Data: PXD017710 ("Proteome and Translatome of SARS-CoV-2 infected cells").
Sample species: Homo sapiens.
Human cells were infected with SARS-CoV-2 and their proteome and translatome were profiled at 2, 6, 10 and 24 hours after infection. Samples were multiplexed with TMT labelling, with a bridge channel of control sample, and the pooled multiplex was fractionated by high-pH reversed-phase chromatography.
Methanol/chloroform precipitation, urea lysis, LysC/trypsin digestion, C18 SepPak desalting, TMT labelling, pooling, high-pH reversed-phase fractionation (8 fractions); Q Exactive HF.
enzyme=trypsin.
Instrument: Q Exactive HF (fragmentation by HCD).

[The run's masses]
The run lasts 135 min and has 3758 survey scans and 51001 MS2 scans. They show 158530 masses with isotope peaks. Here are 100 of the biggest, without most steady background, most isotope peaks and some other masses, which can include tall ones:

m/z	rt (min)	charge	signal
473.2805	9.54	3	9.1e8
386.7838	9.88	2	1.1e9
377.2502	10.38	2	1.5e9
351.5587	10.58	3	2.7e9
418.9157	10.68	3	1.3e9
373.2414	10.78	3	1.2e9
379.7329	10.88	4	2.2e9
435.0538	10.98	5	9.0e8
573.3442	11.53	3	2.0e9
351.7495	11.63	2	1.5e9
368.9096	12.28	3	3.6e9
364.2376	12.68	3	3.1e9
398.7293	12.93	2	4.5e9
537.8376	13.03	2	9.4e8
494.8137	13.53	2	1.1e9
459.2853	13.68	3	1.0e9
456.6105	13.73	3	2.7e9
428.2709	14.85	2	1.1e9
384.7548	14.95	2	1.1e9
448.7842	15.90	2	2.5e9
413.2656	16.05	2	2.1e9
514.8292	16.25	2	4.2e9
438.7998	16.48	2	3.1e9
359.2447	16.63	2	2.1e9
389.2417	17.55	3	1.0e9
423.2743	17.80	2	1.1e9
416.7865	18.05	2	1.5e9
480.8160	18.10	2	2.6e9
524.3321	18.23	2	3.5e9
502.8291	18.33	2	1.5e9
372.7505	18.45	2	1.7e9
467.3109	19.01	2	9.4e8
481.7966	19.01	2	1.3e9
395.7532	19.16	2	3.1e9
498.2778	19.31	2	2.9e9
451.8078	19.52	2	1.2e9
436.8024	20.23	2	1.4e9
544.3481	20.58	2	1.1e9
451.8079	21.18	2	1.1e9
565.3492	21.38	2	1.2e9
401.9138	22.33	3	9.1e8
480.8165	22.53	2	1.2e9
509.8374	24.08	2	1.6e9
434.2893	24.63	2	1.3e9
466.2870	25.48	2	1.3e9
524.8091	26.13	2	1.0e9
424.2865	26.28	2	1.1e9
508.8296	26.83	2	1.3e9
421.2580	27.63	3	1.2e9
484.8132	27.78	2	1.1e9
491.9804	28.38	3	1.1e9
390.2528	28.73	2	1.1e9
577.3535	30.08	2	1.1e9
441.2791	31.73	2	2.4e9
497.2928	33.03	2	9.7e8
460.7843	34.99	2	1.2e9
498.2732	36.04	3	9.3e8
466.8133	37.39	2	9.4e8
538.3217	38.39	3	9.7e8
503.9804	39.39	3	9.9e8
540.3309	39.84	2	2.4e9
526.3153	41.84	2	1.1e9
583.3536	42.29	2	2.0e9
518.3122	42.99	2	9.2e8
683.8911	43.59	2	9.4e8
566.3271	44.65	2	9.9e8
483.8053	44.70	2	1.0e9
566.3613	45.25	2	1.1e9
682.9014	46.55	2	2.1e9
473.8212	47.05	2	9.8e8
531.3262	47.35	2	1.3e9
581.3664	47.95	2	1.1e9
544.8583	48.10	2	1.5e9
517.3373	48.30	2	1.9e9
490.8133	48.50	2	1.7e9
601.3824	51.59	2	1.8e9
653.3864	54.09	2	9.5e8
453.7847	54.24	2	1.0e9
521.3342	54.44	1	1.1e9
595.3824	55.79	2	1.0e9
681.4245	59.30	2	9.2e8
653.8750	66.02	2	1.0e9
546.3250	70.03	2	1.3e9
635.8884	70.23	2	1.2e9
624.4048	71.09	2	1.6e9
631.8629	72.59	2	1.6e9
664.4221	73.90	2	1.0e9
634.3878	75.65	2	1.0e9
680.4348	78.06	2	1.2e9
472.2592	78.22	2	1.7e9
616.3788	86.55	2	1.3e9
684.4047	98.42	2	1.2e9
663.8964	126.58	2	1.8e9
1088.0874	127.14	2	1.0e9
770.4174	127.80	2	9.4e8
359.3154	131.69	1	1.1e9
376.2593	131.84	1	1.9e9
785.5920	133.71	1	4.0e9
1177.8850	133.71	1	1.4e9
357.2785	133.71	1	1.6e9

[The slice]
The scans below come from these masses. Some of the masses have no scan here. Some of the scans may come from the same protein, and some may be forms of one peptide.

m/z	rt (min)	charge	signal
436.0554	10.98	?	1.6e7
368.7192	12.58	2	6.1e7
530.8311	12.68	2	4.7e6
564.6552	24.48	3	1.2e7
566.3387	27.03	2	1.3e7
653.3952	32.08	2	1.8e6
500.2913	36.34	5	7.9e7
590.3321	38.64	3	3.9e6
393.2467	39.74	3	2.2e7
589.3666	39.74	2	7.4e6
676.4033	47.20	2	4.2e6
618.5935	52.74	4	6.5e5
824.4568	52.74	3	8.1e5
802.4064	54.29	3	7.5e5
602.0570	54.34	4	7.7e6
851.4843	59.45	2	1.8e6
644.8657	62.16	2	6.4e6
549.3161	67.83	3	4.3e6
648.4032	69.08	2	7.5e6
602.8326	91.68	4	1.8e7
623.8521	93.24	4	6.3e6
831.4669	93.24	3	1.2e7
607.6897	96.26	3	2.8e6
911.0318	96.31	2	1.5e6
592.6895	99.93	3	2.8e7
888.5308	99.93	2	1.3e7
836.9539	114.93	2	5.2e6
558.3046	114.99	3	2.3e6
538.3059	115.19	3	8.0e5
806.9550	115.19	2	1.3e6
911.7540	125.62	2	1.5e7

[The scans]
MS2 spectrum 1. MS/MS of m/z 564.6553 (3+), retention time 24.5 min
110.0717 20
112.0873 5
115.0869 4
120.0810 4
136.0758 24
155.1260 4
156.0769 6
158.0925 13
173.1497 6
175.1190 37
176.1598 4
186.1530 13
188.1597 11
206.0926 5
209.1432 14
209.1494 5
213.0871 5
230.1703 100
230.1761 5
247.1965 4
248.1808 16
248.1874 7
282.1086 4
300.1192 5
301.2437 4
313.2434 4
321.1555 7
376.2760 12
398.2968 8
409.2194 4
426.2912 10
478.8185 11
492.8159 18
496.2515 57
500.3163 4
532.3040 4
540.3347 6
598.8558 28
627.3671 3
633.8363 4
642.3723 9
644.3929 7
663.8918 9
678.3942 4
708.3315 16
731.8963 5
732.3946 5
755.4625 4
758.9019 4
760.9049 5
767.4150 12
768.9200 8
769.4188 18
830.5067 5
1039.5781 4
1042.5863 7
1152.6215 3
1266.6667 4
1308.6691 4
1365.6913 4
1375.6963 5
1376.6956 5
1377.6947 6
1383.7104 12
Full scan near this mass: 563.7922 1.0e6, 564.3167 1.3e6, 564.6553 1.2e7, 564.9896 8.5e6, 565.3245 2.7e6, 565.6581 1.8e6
Candidates, best first:
#1 [TMT6plex]-PVNSK[TMT6plex]PDSAYR, firm
From: Fatty acid CoA ligase Acsl3 (ACSL3, O95573)
Assignments:
immonium R-NH3 112.09
immonium Y 136.08
y1-NH3 158.09
y1 175.12
tag ion 230.17
internal PDS-H2O 282.11
internal PDS 300.12
y2-NH3 321.16
a2 398.30
y3 409.22
b2 426.29
b5^2 492.82
y4 496.25
b3 540.33
b7^2 598.86
b4 627.37
y9^2 633.84
b8^2 642.37
y6 708.33
y8 1152.62
y9 1266.67

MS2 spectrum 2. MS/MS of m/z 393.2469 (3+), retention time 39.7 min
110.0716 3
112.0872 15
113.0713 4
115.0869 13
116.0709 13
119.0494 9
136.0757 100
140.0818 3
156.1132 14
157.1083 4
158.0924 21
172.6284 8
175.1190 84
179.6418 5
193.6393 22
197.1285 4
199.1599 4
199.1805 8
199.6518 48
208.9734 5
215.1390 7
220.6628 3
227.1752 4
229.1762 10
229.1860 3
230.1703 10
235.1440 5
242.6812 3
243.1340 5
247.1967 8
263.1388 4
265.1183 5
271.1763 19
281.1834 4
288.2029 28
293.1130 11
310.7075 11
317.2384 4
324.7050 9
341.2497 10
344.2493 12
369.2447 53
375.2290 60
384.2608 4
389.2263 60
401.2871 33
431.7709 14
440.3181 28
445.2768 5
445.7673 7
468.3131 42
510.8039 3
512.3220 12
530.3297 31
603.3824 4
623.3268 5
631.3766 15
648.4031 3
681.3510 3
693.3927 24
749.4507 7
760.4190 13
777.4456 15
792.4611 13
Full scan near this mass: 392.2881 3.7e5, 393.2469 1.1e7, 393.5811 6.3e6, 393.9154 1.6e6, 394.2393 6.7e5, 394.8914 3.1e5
Candidates, best first:
#1 [TMT6plex]-RVYEILR, firm
From: Histone acetyltransferase type B catalytic subunit (HAT1, O14929)
Assignments:
immonium R-NH3 112.09
immonium Y 136.08
y1-H2O 157.11
y1-NH3 158.09
y1 175.12
b1^2 193.64
internal IL-CO 199.18
internal EI-CO 215.14
internal IL 227.18
tag ion 230.17
internal VY-CO 235.14
internal EI 243.13
internal VY 263.14
internal YE-CO 265.12
y2-NH3 271.18
y2 288.20
internal YE 293.11
b3^2 324.71
y3-NH3 384.26
b4^2 389.23
y3 401.29
b5^2 445.77
b2-NH3 468.31
y4-H2O 512.32
y4 530.33
b3-NH3 631.38
b3 648.40
y5 693.39
a4 749.45
b4-NH3 760.42
b4 777.45
y6 792.46

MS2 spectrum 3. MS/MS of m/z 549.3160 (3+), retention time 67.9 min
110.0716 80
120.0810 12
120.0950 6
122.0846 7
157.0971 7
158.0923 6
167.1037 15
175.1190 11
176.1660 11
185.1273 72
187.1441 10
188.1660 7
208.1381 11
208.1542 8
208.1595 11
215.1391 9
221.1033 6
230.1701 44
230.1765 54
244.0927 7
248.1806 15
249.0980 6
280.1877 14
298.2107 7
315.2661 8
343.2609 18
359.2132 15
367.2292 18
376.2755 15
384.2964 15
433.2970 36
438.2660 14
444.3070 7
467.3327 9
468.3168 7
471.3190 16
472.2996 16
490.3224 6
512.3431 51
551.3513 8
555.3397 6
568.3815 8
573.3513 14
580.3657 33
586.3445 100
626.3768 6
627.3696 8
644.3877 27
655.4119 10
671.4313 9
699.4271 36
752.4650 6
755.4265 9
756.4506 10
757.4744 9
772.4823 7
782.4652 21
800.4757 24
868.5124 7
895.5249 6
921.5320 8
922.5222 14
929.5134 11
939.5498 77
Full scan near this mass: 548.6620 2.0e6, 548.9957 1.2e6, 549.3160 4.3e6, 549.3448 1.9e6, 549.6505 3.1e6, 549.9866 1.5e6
Candidates, best first:
#1 [TMT6plex]-ELNLTEHFGK[TMT6plex], firm
From: Small subunit processome component 20 homolog (UTP20, O75691)
Assignments:
immonium H 110.07
immonium F 120.08
tag ion 230.17
b1 359.21
y1 376.28
y2 433.30
a2 444.31
b2 472.30
y3 580.37
b3 586.34
a4 671.43
b4 699.43
a5 772.48
b5-H2O 782.47
b5 800.48
b6 929.51

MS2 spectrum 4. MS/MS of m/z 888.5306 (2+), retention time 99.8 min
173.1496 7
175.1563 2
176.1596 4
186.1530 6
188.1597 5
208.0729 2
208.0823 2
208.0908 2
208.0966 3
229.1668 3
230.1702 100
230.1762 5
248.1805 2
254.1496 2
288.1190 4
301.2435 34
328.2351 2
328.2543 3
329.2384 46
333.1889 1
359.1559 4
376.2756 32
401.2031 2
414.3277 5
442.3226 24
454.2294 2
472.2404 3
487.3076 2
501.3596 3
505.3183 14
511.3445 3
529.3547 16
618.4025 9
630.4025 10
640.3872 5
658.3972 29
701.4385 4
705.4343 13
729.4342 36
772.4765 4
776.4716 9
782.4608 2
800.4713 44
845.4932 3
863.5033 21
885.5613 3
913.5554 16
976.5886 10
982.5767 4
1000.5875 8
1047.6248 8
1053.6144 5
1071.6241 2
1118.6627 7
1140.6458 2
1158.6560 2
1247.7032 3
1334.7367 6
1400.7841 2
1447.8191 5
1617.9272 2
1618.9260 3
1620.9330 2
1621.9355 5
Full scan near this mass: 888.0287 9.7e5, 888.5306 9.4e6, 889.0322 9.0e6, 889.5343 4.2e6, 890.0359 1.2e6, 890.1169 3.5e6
Candidates, best first:
#1 [TMT6plex]-VLSEAAISASLEK[TMT6plex], firm
From: Fatty acid CoA ligase Acsl3 (ACSL3, O95573)
Assignments:
tag ion 230.17
internal SEA 288.12
a1 301.24
b1 329.24
internal SEAA 359.16
y1 376.28
internal LSEA 401.20
a2 414.33
b2 442.32
y2-H2O 487.31
a3 501.36
y2 505.32
b3-H2O 511.34
b3 529.35
y3 618.40
a4 630.40
b4-H2O 640.39
b4 658.40
a5 701.44
y4 705.43
b5 729.43
a6 772.48
y5 776.47
b6-H2O 782.46
b6 800.47
y6-H2O 845.49
y6 863.50
a7 885.56
b7 913.56
y7 976.59
b8-H2O 982.58
b8 1000.59
y8 1047.62
b9-H2O 1053.61
b9 1071.62
y9 1118.66
b10-H2O 1140.65
b10 1158.66
y10 1247.70
y11 1334.74
b12 1400.78
y12 1447.82

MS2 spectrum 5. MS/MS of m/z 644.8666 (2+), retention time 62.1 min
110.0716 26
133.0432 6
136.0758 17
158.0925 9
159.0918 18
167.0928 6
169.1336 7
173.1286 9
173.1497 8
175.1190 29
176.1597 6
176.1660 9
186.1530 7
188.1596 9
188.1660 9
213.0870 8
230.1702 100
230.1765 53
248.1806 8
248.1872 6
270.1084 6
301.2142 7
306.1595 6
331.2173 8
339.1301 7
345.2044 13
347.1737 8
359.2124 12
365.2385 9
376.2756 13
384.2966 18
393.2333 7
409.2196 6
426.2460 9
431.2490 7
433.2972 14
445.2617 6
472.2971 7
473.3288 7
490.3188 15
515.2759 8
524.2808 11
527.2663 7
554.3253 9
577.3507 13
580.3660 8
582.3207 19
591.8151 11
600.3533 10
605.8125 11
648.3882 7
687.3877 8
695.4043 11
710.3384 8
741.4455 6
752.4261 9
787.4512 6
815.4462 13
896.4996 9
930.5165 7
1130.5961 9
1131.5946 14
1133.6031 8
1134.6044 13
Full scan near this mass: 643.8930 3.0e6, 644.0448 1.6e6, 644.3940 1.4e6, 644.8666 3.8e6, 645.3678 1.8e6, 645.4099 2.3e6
Candidates, best first:
#1 [TMT6plex]-ELQSQWLR, firm
From: Ethanolamine kinase 1 (ETNK1, Q9HBU6)
Assignments:
y1-NH3 158.09
immonium W 159.09
y1 175.12
tag ion 230.17
a1 331.22
b1 359.21
y6^2 409.22
b2 472.30
b3 600.35
b4 687.39
a5 787.45
b5 815.45
y7 930.52

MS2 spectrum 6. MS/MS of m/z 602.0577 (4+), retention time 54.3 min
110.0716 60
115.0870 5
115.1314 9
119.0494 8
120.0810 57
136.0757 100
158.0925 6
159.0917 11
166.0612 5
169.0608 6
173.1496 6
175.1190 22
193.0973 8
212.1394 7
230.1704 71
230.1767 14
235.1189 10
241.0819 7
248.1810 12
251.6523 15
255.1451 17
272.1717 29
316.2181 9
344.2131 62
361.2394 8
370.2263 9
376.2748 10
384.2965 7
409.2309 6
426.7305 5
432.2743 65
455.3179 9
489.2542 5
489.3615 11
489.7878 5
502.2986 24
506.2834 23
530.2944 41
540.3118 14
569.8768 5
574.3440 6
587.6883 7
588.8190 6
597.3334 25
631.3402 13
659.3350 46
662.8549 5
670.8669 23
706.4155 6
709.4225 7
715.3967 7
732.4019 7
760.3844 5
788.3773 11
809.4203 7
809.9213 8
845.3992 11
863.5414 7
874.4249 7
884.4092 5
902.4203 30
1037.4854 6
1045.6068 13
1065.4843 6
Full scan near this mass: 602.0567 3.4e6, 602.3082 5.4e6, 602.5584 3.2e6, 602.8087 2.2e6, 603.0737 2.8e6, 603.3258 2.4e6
Candidates, best first:
#1 [TMT6plex]-NWEEGGYFNTDK[TMT6plex]PHPR, firm
From: Fatty acid CoA ligase Acsl3 (ACSL3, O95573)
Assignments:
immonium H 110.07
immonium F 120.08
immonium Y 136.08
y1-NH3 158.09
immonium W 159.09
y1 175.12
tag ion 230.17
internal PH 235.12
y2-NH3 255.15
y2 272.17
a1 316.22
b1 344.21
y3 409.23
y5^2 432.27
internal K[TMT6plex]P 455.32
y4-NH3 489.25
y6^2 489.79
a2 502.30
y4 506.28
b2 530.29
y7^2 540.31
internal TDK[TMT6plex] 574.34
y8-NH3^2 588.82
y8^2 597.33
a3 631.34
b3 659.34
y9^2 670.87
a4 760.38
b4 788.38
y12^2 809.42
y12^2 M+1 809.92
b5 845.40
y5 863.54
a6 874.42
b6-H2O 884.41
b6 902.42
a7 1037.49
b7 1065.48

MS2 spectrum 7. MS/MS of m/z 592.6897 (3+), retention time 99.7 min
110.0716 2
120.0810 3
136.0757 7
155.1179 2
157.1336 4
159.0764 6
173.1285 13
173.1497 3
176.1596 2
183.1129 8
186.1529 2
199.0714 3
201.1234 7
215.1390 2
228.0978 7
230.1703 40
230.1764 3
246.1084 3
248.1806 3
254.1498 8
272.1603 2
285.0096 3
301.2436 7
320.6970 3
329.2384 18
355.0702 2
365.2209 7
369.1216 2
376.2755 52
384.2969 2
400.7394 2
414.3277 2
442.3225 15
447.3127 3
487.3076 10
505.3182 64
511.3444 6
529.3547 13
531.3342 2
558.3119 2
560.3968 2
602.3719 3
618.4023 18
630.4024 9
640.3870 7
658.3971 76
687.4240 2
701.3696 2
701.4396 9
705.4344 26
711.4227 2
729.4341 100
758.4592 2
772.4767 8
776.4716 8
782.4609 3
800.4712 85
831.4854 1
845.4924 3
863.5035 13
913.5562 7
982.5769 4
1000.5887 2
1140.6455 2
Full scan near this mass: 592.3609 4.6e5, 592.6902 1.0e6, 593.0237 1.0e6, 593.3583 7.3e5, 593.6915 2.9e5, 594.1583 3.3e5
Same neutral mass as scan 4, in a different charge state and at about the same time. The peaks in common include that scan's b7, b8, y1, y2, y3, y4, y5 and y6.
Candidates, best first:
#1 [TMT6plex]-VLSEAAISASLEK[TMT6plex], firm
From: Fatty acid CoA ligase Acsl3 (ACSL3, O95573)
Assignments:
internal SA 159.08
internal LS-CO 173.13
internal LS-H2O 183.11
internal LS 201.12
internal SAS-H2O 228.10
tag ion 230.17
internal SAS 246.11
internal AIS-H2O 254.15
internal AIS 272.16
a1 301.24
b1 329.24
y1 376.28
a2 414.33
b2 442.32
y2-H2O 487.31
y2 505.32
b3-H2O 511.34
b3 529.35
y3 618.40
a4 630.40
b4-H2O 640.39
b4 658.40
y4-H2O 687.42
a5 701.44
y4 705.43
b5-H2O 711.42
b5 729.43
y5-H2O 758.46
a6 772.48
y5 776.47
b6-H2O 782.46
b6 800.47
y6-H2O 845.49
y6 863.50
b7 913.56
b8-H2O 982.58
b8 1000.59
b10-H2O 1140.65

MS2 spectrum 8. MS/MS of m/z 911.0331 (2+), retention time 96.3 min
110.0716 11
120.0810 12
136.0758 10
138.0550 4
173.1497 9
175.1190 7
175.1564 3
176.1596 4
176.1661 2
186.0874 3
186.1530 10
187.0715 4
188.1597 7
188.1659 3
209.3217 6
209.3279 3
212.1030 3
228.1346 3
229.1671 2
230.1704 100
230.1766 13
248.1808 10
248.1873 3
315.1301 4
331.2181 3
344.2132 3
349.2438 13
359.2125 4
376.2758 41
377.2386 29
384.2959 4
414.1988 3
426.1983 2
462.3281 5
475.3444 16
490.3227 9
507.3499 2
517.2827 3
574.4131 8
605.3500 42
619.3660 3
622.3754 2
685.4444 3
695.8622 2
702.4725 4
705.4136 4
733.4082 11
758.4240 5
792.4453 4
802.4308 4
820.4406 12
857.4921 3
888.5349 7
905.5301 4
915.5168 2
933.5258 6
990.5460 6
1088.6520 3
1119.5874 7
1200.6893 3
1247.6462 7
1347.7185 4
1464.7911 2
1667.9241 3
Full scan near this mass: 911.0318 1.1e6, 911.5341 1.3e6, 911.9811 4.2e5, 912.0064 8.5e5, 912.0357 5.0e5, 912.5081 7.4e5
Candidates, best first:
#1 [TMT6plex]-FLDQSLGEQVVK[TMT6plex], firm
From: Small subunit processome component 20 homolog (UTP20, O75691)
Assignments:
immonium F 120.08
internal GE 187.07
internal QV 228.13
tag ion 230.17
internal GEQ 315.13
a1 349.24
y1 376.28
b1 377.24
internal GEQV 414.20
a2 462.33
y2 475.34
b2 490.32
y3 574.41
b3 605.35
y4-NH3 685.44
y4 702.47
a4 705.41
b4 733.41
a5 792.45
b5-H2O 802.43
b5 820.44
y6 888.53
a6 905.53
b6-H2O 915.52
b6 933.53
b7 990.55
y8 1088.65
b8 1119.59
b9 1247.65
Further peaks fit a co-eluting peptide: [TMT6plex]-EGTIQVQGQALFFR [z=2] - y1 175.12, b3 517.28, b5 758.42, b6 857.49, y13 1464.79

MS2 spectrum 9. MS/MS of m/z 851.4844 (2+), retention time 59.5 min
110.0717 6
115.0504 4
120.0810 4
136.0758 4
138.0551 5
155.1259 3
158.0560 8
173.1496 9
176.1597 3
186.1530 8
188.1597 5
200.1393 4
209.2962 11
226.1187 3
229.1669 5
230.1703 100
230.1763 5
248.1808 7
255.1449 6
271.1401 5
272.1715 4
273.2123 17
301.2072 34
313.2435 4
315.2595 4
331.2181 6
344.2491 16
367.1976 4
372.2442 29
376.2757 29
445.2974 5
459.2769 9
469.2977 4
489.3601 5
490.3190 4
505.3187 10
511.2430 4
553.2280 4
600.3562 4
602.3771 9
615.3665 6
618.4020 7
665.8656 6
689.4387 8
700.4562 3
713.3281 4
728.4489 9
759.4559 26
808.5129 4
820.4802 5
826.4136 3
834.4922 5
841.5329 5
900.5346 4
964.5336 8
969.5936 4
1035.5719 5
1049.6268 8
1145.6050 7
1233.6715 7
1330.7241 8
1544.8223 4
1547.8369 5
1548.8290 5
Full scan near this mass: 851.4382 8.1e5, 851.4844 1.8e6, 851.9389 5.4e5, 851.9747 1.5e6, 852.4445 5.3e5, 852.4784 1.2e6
Candidates, best first:
#1 [TMT6plex]-AAPPTAGSMAIEK[TMT6plex], firm
From: Small subunit processome component 20 homolog (UTP20, O75691)
Assignments:
tag ion 230.17
a1 273.21
b1 301.21
a2 344.25
internal APPT 367.20
b2 372.24
y1 376.28
b3 469.30
y2 505.32
y3 618.40
y11^2 665.87
y4 689.44
y5 820.48
y7 964.53
y8 1035.57
y10 1233.67
y11 1330.72

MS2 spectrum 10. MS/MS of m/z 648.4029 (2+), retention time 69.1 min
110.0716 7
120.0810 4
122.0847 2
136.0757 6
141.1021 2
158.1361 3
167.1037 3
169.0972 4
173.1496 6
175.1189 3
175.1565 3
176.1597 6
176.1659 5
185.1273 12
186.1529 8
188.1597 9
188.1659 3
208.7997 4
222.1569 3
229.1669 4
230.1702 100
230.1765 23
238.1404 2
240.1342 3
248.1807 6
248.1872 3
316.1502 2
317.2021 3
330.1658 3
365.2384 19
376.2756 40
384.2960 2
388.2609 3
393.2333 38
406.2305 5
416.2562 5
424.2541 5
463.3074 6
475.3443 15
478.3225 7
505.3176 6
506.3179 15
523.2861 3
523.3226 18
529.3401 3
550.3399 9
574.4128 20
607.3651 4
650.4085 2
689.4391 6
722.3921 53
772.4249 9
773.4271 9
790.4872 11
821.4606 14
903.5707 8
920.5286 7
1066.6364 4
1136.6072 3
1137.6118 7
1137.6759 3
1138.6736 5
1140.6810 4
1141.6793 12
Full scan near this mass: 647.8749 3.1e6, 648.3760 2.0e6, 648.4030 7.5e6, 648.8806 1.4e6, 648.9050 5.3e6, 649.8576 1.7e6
Candidates, best first:
#1 [TMT6plex]-YITDVVK[TMT6plex], firm
From: Small subunit processome component 20 homolog (UTP20, O75691)
Assignments:
immonium Y 136.08
tag ion 230.17
internal TDV 316.15
internal ITD 330.17
a1 365.24
y1 376.28
b1 393.23
y2 475.34
a2 478.32
b2 506.32
y3 574.41
b3 607.37
y4 689.44
b4 722.39
y5 790.49
b5 821.46
y6 903.57
b6 920.53

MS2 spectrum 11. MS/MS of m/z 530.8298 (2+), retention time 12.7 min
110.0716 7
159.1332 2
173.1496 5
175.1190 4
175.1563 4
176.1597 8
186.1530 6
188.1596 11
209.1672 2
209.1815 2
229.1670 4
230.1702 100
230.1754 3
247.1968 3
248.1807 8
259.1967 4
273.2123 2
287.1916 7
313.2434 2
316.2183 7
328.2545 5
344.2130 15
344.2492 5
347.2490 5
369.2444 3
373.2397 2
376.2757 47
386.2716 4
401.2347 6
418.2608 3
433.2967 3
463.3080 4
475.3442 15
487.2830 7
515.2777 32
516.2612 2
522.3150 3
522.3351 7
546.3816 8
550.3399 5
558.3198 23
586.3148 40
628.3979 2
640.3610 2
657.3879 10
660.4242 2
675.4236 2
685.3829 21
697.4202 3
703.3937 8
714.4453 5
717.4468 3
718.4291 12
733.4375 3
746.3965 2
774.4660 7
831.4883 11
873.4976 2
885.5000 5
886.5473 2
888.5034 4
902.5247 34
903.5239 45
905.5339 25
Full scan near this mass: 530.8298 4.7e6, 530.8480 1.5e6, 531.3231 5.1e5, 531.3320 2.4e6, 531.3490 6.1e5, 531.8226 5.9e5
Candidates, best first:
#1 [TMT6plex]-GGGNAVK[TMT6plex], firm
From: Peptidyl-prolyl cis-trans isomerase NIMA-interacting 4 (PIN4, Q9Y237)
Assignments:
tag ion 230.17
a1 259.20
b1 287.19
a2 316.22
b2 344.21
a3 373.24
y1 376.28
b3 401.23
y2 475.34
a4 487.28
b4 515.28
precursor-NH3^2 522.32
y3 546.38
a5 558.32
b5 586.31
a6 657.39
y4 660.42
b6 685.38
y5 717.45
y6 774.47

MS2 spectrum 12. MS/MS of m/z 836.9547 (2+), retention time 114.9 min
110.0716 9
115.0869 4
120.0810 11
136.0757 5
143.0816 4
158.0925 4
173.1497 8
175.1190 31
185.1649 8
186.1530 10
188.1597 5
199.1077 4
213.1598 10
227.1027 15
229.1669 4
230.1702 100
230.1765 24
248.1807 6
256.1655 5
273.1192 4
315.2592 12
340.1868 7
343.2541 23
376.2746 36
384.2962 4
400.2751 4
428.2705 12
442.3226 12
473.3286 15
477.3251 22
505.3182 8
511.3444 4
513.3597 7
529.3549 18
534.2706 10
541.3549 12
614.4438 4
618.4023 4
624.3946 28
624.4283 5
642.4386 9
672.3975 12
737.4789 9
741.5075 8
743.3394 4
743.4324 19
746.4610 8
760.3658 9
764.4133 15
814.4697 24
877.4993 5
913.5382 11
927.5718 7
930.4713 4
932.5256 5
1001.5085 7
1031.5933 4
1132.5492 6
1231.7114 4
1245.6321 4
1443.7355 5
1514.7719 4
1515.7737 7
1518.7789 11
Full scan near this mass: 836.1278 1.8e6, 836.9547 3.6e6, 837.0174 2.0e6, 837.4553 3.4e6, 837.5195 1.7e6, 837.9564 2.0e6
Candidates, best first:
#1 [TMT6plex]-PTLMAAVPEIMDR, firm
From: Fatty acid CoA ligase Acsl3 (ACSL3, O95573) (or a close relative)
Assignments:
y1-NH3 158.09
y1 175.12
tag ion 230.17
y2-NH3 273.12
internal PEI 340.19
a2 400.28
b2 428.27
a3 513.36
y4 534.27
b3 541.35
b4 672.40
y6-NH3 743.34
b5 743.43
y6 760.37
b6 814.47
b7 913.54
y8 930.47
y9 1001.51
y10 1132.55
y11 1245.63

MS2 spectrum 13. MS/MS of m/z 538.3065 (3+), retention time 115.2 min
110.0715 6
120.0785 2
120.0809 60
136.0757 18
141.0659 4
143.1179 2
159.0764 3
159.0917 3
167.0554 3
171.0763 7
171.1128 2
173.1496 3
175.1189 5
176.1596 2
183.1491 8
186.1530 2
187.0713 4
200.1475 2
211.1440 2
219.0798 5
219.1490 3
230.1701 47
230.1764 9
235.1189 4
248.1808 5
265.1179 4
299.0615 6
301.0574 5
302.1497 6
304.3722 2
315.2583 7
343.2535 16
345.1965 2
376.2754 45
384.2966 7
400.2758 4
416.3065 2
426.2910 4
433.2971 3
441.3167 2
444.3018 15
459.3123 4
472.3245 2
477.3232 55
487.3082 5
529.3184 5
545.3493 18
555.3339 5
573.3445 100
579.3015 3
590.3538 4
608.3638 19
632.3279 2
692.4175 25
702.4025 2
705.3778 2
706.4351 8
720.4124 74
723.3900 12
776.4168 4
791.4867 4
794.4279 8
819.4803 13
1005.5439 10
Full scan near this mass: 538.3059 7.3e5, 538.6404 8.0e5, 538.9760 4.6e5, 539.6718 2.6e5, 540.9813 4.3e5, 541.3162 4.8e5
Candidates, best first:
#1 [TMT6plex]-LTEFVADMTK[TMT6plex], firm
From: Nucleosome-remodeling factor subunit BPTF (BPTF, Q12830)
Assignments:
immonium F 120.08
internal VA-CO 143.12
internal AD-CO 159.08
internal VA 171.11
internal AD 187.07
tag ion 230.17
a1 315.26
b1 343.25
y1 376.28
a2 416.31
b2-H2O 426.29
b2 444.30
y2-H2O 459.31
y2 477.32
a3 545.35
b3-H2O 555.33
b3 573.34
y3-H2O 590.35
y3 608.36
a4 692.42
b4-H2O 702.40
y4-H2O 705.38
b4 720.41
y4 723.39
y5-H2O 776.42
a5 791.49
y5 794.43
b5 819.48
b7 1005.54

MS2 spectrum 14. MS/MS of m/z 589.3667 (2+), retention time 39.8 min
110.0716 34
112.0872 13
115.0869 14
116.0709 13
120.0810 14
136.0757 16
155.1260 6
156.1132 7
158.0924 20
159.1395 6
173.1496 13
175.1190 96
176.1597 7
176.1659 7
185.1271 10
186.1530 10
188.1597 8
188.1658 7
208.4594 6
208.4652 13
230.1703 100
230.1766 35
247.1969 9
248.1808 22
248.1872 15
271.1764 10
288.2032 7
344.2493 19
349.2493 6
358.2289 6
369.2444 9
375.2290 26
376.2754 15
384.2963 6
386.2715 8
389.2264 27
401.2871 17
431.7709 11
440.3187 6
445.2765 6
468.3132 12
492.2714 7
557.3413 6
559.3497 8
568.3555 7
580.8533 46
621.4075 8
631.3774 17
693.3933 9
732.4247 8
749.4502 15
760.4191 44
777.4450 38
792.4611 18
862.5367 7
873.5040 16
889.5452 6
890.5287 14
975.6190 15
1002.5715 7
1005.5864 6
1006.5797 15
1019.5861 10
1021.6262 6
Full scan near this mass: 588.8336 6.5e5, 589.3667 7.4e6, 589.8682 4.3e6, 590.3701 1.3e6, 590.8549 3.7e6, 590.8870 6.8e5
The same neutral mass as scan 2, at another charge and at about the same time. The peaks in common include that scan's b4, b4^2, y1, y2, y3, y5 and y6.
Candidates, best first:
#1 [TMT6plex]-RVYEILR, firm
From: Histone acetyltransferase type B catalytic subunit (HAT1, O14929)
Assignments:
immonium R-NH3 112.09
immonium Y 136.08
y1-NH3 158.09
y1 175.12
tag ion 230.17
y2-NH3 271.18
y2 288.20
b1 386.27
b4^2 389.23
y3 401.29
b2-NH3 468.31
precursor-NH3^2 580.85
b3-NH3 631.38
y5 693.39
a4 749.45
b4-NH3 760.42
b4 777.45
y6 792.46
a5 862.54
b5-NH3 873.50
b5 890.53

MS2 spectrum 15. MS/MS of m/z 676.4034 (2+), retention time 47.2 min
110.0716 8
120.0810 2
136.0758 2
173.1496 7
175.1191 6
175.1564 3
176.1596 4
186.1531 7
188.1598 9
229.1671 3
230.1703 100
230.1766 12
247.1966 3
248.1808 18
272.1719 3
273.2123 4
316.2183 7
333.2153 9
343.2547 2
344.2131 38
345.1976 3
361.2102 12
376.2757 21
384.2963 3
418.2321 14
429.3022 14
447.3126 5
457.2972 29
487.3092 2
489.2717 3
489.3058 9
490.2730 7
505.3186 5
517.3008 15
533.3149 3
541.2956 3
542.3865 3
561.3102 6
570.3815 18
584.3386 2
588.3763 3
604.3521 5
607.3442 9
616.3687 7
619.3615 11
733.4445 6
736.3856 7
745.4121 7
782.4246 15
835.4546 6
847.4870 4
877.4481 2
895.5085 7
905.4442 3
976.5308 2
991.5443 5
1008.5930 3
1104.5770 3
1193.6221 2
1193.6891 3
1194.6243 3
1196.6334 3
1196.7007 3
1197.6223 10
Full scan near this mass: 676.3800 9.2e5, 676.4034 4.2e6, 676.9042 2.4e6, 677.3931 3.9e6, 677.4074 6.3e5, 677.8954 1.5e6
Candidates, best first:
#1 [TMT6plex]-NIIYNEK[TMT6plex], firm
From: Ethanolamine kinase 1 (ETNK1, Q9HBU6)
Assignments:
immonium Y 136.08
tag ion 230.17
a1 316.22
b1 344.21
y1 376.28
a2 429.30
b2 457.30
y2-H2O 487.31
y2 505.32
a3 542.39
b3 570.38
y3 619.36
b4 733.44
y4 782.42
b5 847.49
y5 895.51
b6 976.53
y6 1008.59
Further peaks fit a co-eluting peptide: [TMT6plex]-MGVVEC[Carbamidomethyl]AK[TMT6plex] [z=2] - b2 418.23, y2 447.31, b3 517.30, y3 607.34, b4 616.37, y4 736.39, b5 745.41, y5 835.45, b6 905.44, y7 991.54

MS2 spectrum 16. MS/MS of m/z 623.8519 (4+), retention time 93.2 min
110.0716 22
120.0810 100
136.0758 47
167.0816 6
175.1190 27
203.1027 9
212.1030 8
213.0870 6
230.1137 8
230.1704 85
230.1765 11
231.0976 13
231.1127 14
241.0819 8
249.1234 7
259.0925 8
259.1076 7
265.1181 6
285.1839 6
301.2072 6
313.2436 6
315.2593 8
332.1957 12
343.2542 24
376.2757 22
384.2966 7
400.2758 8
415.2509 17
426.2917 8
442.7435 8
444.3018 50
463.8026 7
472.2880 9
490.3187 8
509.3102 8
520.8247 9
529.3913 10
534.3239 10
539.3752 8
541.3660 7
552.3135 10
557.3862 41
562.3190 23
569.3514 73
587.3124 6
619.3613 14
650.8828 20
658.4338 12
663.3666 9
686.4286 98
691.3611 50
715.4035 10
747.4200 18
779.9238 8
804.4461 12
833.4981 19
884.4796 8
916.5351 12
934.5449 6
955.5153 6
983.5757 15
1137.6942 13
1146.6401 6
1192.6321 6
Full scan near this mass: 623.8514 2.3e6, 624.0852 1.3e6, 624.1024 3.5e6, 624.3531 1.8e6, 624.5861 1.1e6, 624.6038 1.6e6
Candidates, best first:
#1 [TMT6plex]-LTIEFTEEYPNK[TMT6plex]PPTVR, firm
From: Ubiquitin-conjugating enzyme E2 A (UBE2A, P49459)
Assignments:
immonium F 120.08
immonium Y 136.08
y1 175.12
internal TE-CO 203.10
internal PN 212.10
internal TE-H2O 213.09
tag ion 230.17
internal TE 231.10
internal FT-H2O 231.11
internal EE-H2O 241.08
internal FT 249.12
internal EE 259.09
a1 315.26
b1 343.25
b2-H2O 426.29
b2 444.30
y6^2 463.80
y4 472.29
y7^2 520.82
a3 529.39
b3-H2O 539.38
y5-NH3 552.31
b3 557.39
y9^2 650.88
a4 658.43
b4 686.43
y10^2 715.40
y11^2 779.92
b5 833.50
b6-H2O 916.54
b6 934.54
y8 1137.69
b8 1192.63

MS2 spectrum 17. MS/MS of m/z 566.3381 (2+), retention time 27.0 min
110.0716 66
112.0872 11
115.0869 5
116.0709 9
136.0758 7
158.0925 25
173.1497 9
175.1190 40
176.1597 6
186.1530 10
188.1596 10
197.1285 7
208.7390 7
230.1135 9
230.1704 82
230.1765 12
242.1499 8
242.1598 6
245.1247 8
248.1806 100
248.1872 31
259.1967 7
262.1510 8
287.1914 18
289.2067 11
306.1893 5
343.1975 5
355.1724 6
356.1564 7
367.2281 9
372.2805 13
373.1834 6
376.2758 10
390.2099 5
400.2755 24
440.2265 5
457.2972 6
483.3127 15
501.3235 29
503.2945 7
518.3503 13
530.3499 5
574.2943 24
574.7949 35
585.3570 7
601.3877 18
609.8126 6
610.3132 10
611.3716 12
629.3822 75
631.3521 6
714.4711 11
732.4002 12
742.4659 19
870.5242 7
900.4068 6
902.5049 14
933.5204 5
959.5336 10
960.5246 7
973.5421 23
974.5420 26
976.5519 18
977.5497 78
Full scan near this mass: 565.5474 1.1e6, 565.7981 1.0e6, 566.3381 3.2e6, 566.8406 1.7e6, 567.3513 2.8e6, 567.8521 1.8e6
Candidates, best first:
#1 [TMT6plex]-GLTQIQSR, firm
From: Gem-associated protein 4 (GEMIN4, P57678)
Assignments:
immonium R-NH3 112.09
y1-NH3 158.09
y1 175.12
tag ion 230.17
y2-NH3 245.12
a1 259.20
y2 262.15
b1 287.19
internal LTQ 343.20
a2 372.28
y3-NH3 373.18
y3 390.21
b2 400.28
b3-H2O 483.31
b3 501.32
y4 503.29
a4 601.39
b4-H2O 611.37
b4 629.38
y5 631.35
a5 714.47
y6 732.40
b5 742.47
b6 870.52

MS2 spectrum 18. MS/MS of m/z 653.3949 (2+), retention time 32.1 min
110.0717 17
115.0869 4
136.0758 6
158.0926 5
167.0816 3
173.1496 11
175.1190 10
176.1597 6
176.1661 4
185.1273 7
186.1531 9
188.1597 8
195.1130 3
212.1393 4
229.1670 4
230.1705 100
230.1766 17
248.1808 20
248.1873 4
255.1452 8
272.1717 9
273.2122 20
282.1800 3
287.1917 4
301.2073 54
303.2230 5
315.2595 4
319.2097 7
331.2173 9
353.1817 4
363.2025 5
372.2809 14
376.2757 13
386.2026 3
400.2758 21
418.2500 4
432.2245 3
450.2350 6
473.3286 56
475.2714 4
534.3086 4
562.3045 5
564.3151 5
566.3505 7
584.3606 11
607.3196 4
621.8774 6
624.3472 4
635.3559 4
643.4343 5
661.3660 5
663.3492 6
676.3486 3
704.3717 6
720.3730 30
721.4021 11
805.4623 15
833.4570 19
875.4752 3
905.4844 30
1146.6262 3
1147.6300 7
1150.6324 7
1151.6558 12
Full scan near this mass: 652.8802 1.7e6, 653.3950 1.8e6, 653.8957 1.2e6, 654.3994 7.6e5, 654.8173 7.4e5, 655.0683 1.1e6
Candidates, best first:
#1 [TMT6plex]-TSGSTGLPK[TMT6plex], firm
From: Fatty acid CoA ligase Acsl3 (ACSL3, O95573)
Assignments:
tag ion 230.17
a1 303.22
b1 331.22
y1 376.28
b2 418.25
y2 473.33
b3 475.27
a4 534.31
b4 562.30
a5 635.36
y4 643.43
b5 663.35
b6 720.37
a7 805.46
b7 833.46

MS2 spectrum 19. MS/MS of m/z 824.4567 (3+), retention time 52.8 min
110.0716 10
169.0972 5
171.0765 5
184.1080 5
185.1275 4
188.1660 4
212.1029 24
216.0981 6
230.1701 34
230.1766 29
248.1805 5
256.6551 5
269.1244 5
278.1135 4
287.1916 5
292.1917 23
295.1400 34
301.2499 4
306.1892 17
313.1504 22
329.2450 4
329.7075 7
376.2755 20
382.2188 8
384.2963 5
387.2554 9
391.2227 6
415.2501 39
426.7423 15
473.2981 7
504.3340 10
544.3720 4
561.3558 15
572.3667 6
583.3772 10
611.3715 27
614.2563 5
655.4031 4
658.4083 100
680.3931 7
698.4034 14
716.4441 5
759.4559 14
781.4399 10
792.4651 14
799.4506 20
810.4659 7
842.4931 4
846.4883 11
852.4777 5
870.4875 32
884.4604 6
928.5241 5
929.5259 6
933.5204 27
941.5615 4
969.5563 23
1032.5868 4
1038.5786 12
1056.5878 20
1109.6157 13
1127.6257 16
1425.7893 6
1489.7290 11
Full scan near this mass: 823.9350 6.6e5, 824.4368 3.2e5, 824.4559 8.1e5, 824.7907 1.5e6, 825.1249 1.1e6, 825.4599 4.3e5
Candidates, best first:
#1 [TMT6plex]-GQPVSTAVSAPNTVSSTPGQK[TMT6plex], firm
From: Nucleosome-remodeling factor subunit BPTF (BPTF, Q12830)
Assignments:
internal AP 169.10
internal PN-CO 184.11
internal PN 212.10
internal NT 216.10
tag ion 230.17
b1 287.19
internal PNT-H2O 295.14
internal PNT 313.15
y4^2 329.71
y1 376.28
a2 387.26
b2 415.25
y2 504.33
y3 561.36
a4 583.38
b4 611.37
y4 658.41
b5-H2O 680.39
b5 698.40
y5 759.46
b6-H2O 781.44
b6 799.45
a7 842.49
y6 846.49
b7-H2O 852.48
b7 870.49
y7 933.52
a8 941.56
b8 969.56
y8 1032.59
b9-H2O 1038.58
b9 1056.59
b10-H2O 1109.62
b10 1127.63

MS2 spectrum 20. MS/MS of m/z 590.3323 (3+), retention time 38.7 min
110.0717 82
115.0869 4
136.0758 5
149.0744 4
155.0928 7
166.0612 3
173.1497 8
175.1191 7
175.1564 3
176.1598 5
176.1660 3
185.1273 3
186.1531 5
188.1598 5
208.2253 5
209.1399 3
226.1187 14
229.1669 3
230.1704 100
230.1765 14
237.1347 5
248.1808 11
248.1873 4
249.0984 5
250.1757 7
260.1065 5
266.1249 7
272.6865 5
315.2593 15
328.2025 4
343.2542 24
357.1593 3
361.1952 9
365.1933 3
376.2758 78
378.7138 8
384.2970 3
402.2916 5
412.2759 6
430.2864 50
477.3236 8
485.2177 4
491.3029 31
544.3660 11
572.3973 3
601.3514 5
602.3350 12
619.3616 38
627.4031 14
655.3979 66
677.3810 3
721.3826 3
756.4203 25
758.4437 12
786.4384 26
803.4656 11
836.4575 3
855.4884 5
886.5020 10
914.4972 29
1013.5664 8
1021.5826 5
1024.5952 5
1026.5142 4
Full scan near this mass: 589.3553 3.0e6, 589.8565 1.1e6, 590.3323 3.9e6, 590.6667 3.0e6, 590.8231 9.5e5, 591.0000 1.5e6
Candidates, best first:
#1 [TMT6plex]-LSPQMQVHQDK[TMT6plex], firm
From: Nucleosome-remodeling factor subunit BPTF (BPTF, Q12830)
Assignments:
immonium H 110.07
internal VH-CO 209.14
internal PQ 226.12
tag ion 230.17
internal VH 237.13
internal QM 260.11
internal HQ 266.12
a1 315.26
b1 343.25
internal PQM 357.16
internal QVH 365.19
y1 376.28
y4^2 378.71
a2 402.29
b2-H2O 412.28
b2 430.29
internal PQMQ 485.22
y2 491.30
y3-H2O 601.35
y3-NH3 602.34
y3 619.36
a4 627.40
b4 655.40
y4 756.42
a5 758.44
b5 786.44
y5 855.49
a6 886.50
b6 914.50
b7 1013.57

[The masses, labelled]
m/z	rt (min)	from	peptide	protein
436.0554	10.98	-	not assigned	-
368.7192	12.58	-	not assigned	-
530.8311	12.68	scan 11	[TMT6plex]-GGGNAVK[TMT6plex]	PIN4
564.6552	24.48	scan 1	[TMT6plex]-PVNSK[TMT6plex]PDSAYR	ACSL3
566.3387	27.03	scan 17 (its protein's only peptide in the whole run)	[TMT6plex]-GLTQIQSR	GEMIN4 (rests on one peptide)
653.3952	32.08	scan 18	[TMT6plex]-TSGSTGLPK[TMT6plex]	ACSL3
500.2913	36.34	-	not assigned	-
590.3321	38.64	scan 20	[TMT6plex]-LSPQMQVHQDK[TMT6plex]	BPTF
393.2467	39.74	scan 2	[TMT6plex]-RVYEILR	HAT1
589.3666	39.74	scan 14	[TMT6plex]-RVYEILR	HAT1
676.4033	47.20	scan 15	[TMT6plex]-NIIYNEK[TMT6plex]	ETNK1
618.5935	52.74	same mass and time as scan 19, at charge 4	[TMT6plex]-GQPVSTAVSAPNTVSSTPGQK[TMT6plex]	BPTF
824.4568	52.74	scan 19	[TMT6plex]-GQPVSTAVSAPNTVSSTPGQK[TMT6plex]	BPTF
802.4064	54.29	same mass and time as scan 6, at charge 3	[TMT6plex]-NWEEGGYFNTDK[TMT6plex]PHPR	ACSL3
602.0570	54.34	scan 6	[TMT6plex]-NWEEGGYFNTDK[TMT6plex]PHPR	ACSL3
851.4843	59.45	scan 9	[TMT6plex]-AAPPTAGSMAIEK[TMT6plex]	UTP20
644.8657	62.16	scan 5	[TMT6plex]-ELQSQWLR	ETNK1
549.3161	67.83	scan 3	[TMT6plex]-ELNLTEHFGK[TMT6plex]	UTP20
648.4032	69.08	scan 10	[TMT6plex]-YITDVVK[TMT6plex]	UTP20
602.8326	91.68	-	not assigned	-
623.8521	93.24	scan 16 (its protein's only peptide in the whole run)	[TMT6plex]-LTIEFTEEYPNK[TMT6plex]PPTVR	UBE2A (rests on one peptide)
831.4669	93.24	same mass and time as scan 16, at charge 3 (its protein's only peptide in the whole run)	[TMT6plex]-LTIEFTEEYPNK[TMT6plex]PPTVR	UBE2A (rests on one peptide)
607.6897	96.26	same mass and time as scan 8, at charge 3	[TMT6plex]-FLDQSLGEQVVK[TMT6plex]	UTP20
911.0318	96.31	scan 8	[TMT6plex]-FLDQSLGEQVVK[TMT6plex]	UTP20
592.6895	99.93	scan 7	[TMT6plex]-VLSEAAISASLEK[TMT6plex]	ACSL3
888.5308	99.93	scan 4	[TMT6plex]-VLSEAAISASLEK[TMT6plex]	ACSL3
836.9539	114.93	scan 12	[TMT6plex]-PTLMAAVPEIMDR	ACSL3 (or a close relative)
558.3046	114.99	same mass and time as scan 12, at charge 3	[TMT6plex]-PTLMAAVPEIMDR	ACSL3 (or a close relative)
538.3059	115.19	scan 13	[TMT6plex]-LTEFVADMTK[TMT6plex]	BPTF
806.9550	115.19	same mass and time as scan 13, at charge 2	[TMT6plex]-LTEFVADMTK[TMT6plex]	BPTF
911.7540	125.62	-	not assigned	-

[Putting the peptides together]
- Scans 1, 4, 6, 7, 12 and 18: 5 peptides of Fatty acid CoA ligase Acsl3 (ACSL3, O95573). These scans cover residues 59-69, 287-295, 377-389, 510-525 and 661-673 of its 720 residues. 1 of the peptides could also come from a close relative.
- Scans 3, 8, 9 and 10: 4 peptides of Small subunit processome component 20 homolog (UTP20, O75691). These scans cover residues 57-66, 454-466, 1426-1432 and 2544-2555 of its 2785 residues.
- Scans 5 and 15: 2 peptides of Ethanolamine kinase 1 (ETNK1, Q9HBU6). These scans cover residues 315-321 and 364-371 of its 452 residues.
- Scans 13, 19 and 20: 3 peptides of Nucleosome-remodeling factor subunit BPTF (BPTF, Q12830). These scans cover residues 2225-2245, 2369-2379 and 2989-2998 of its 3046 residues.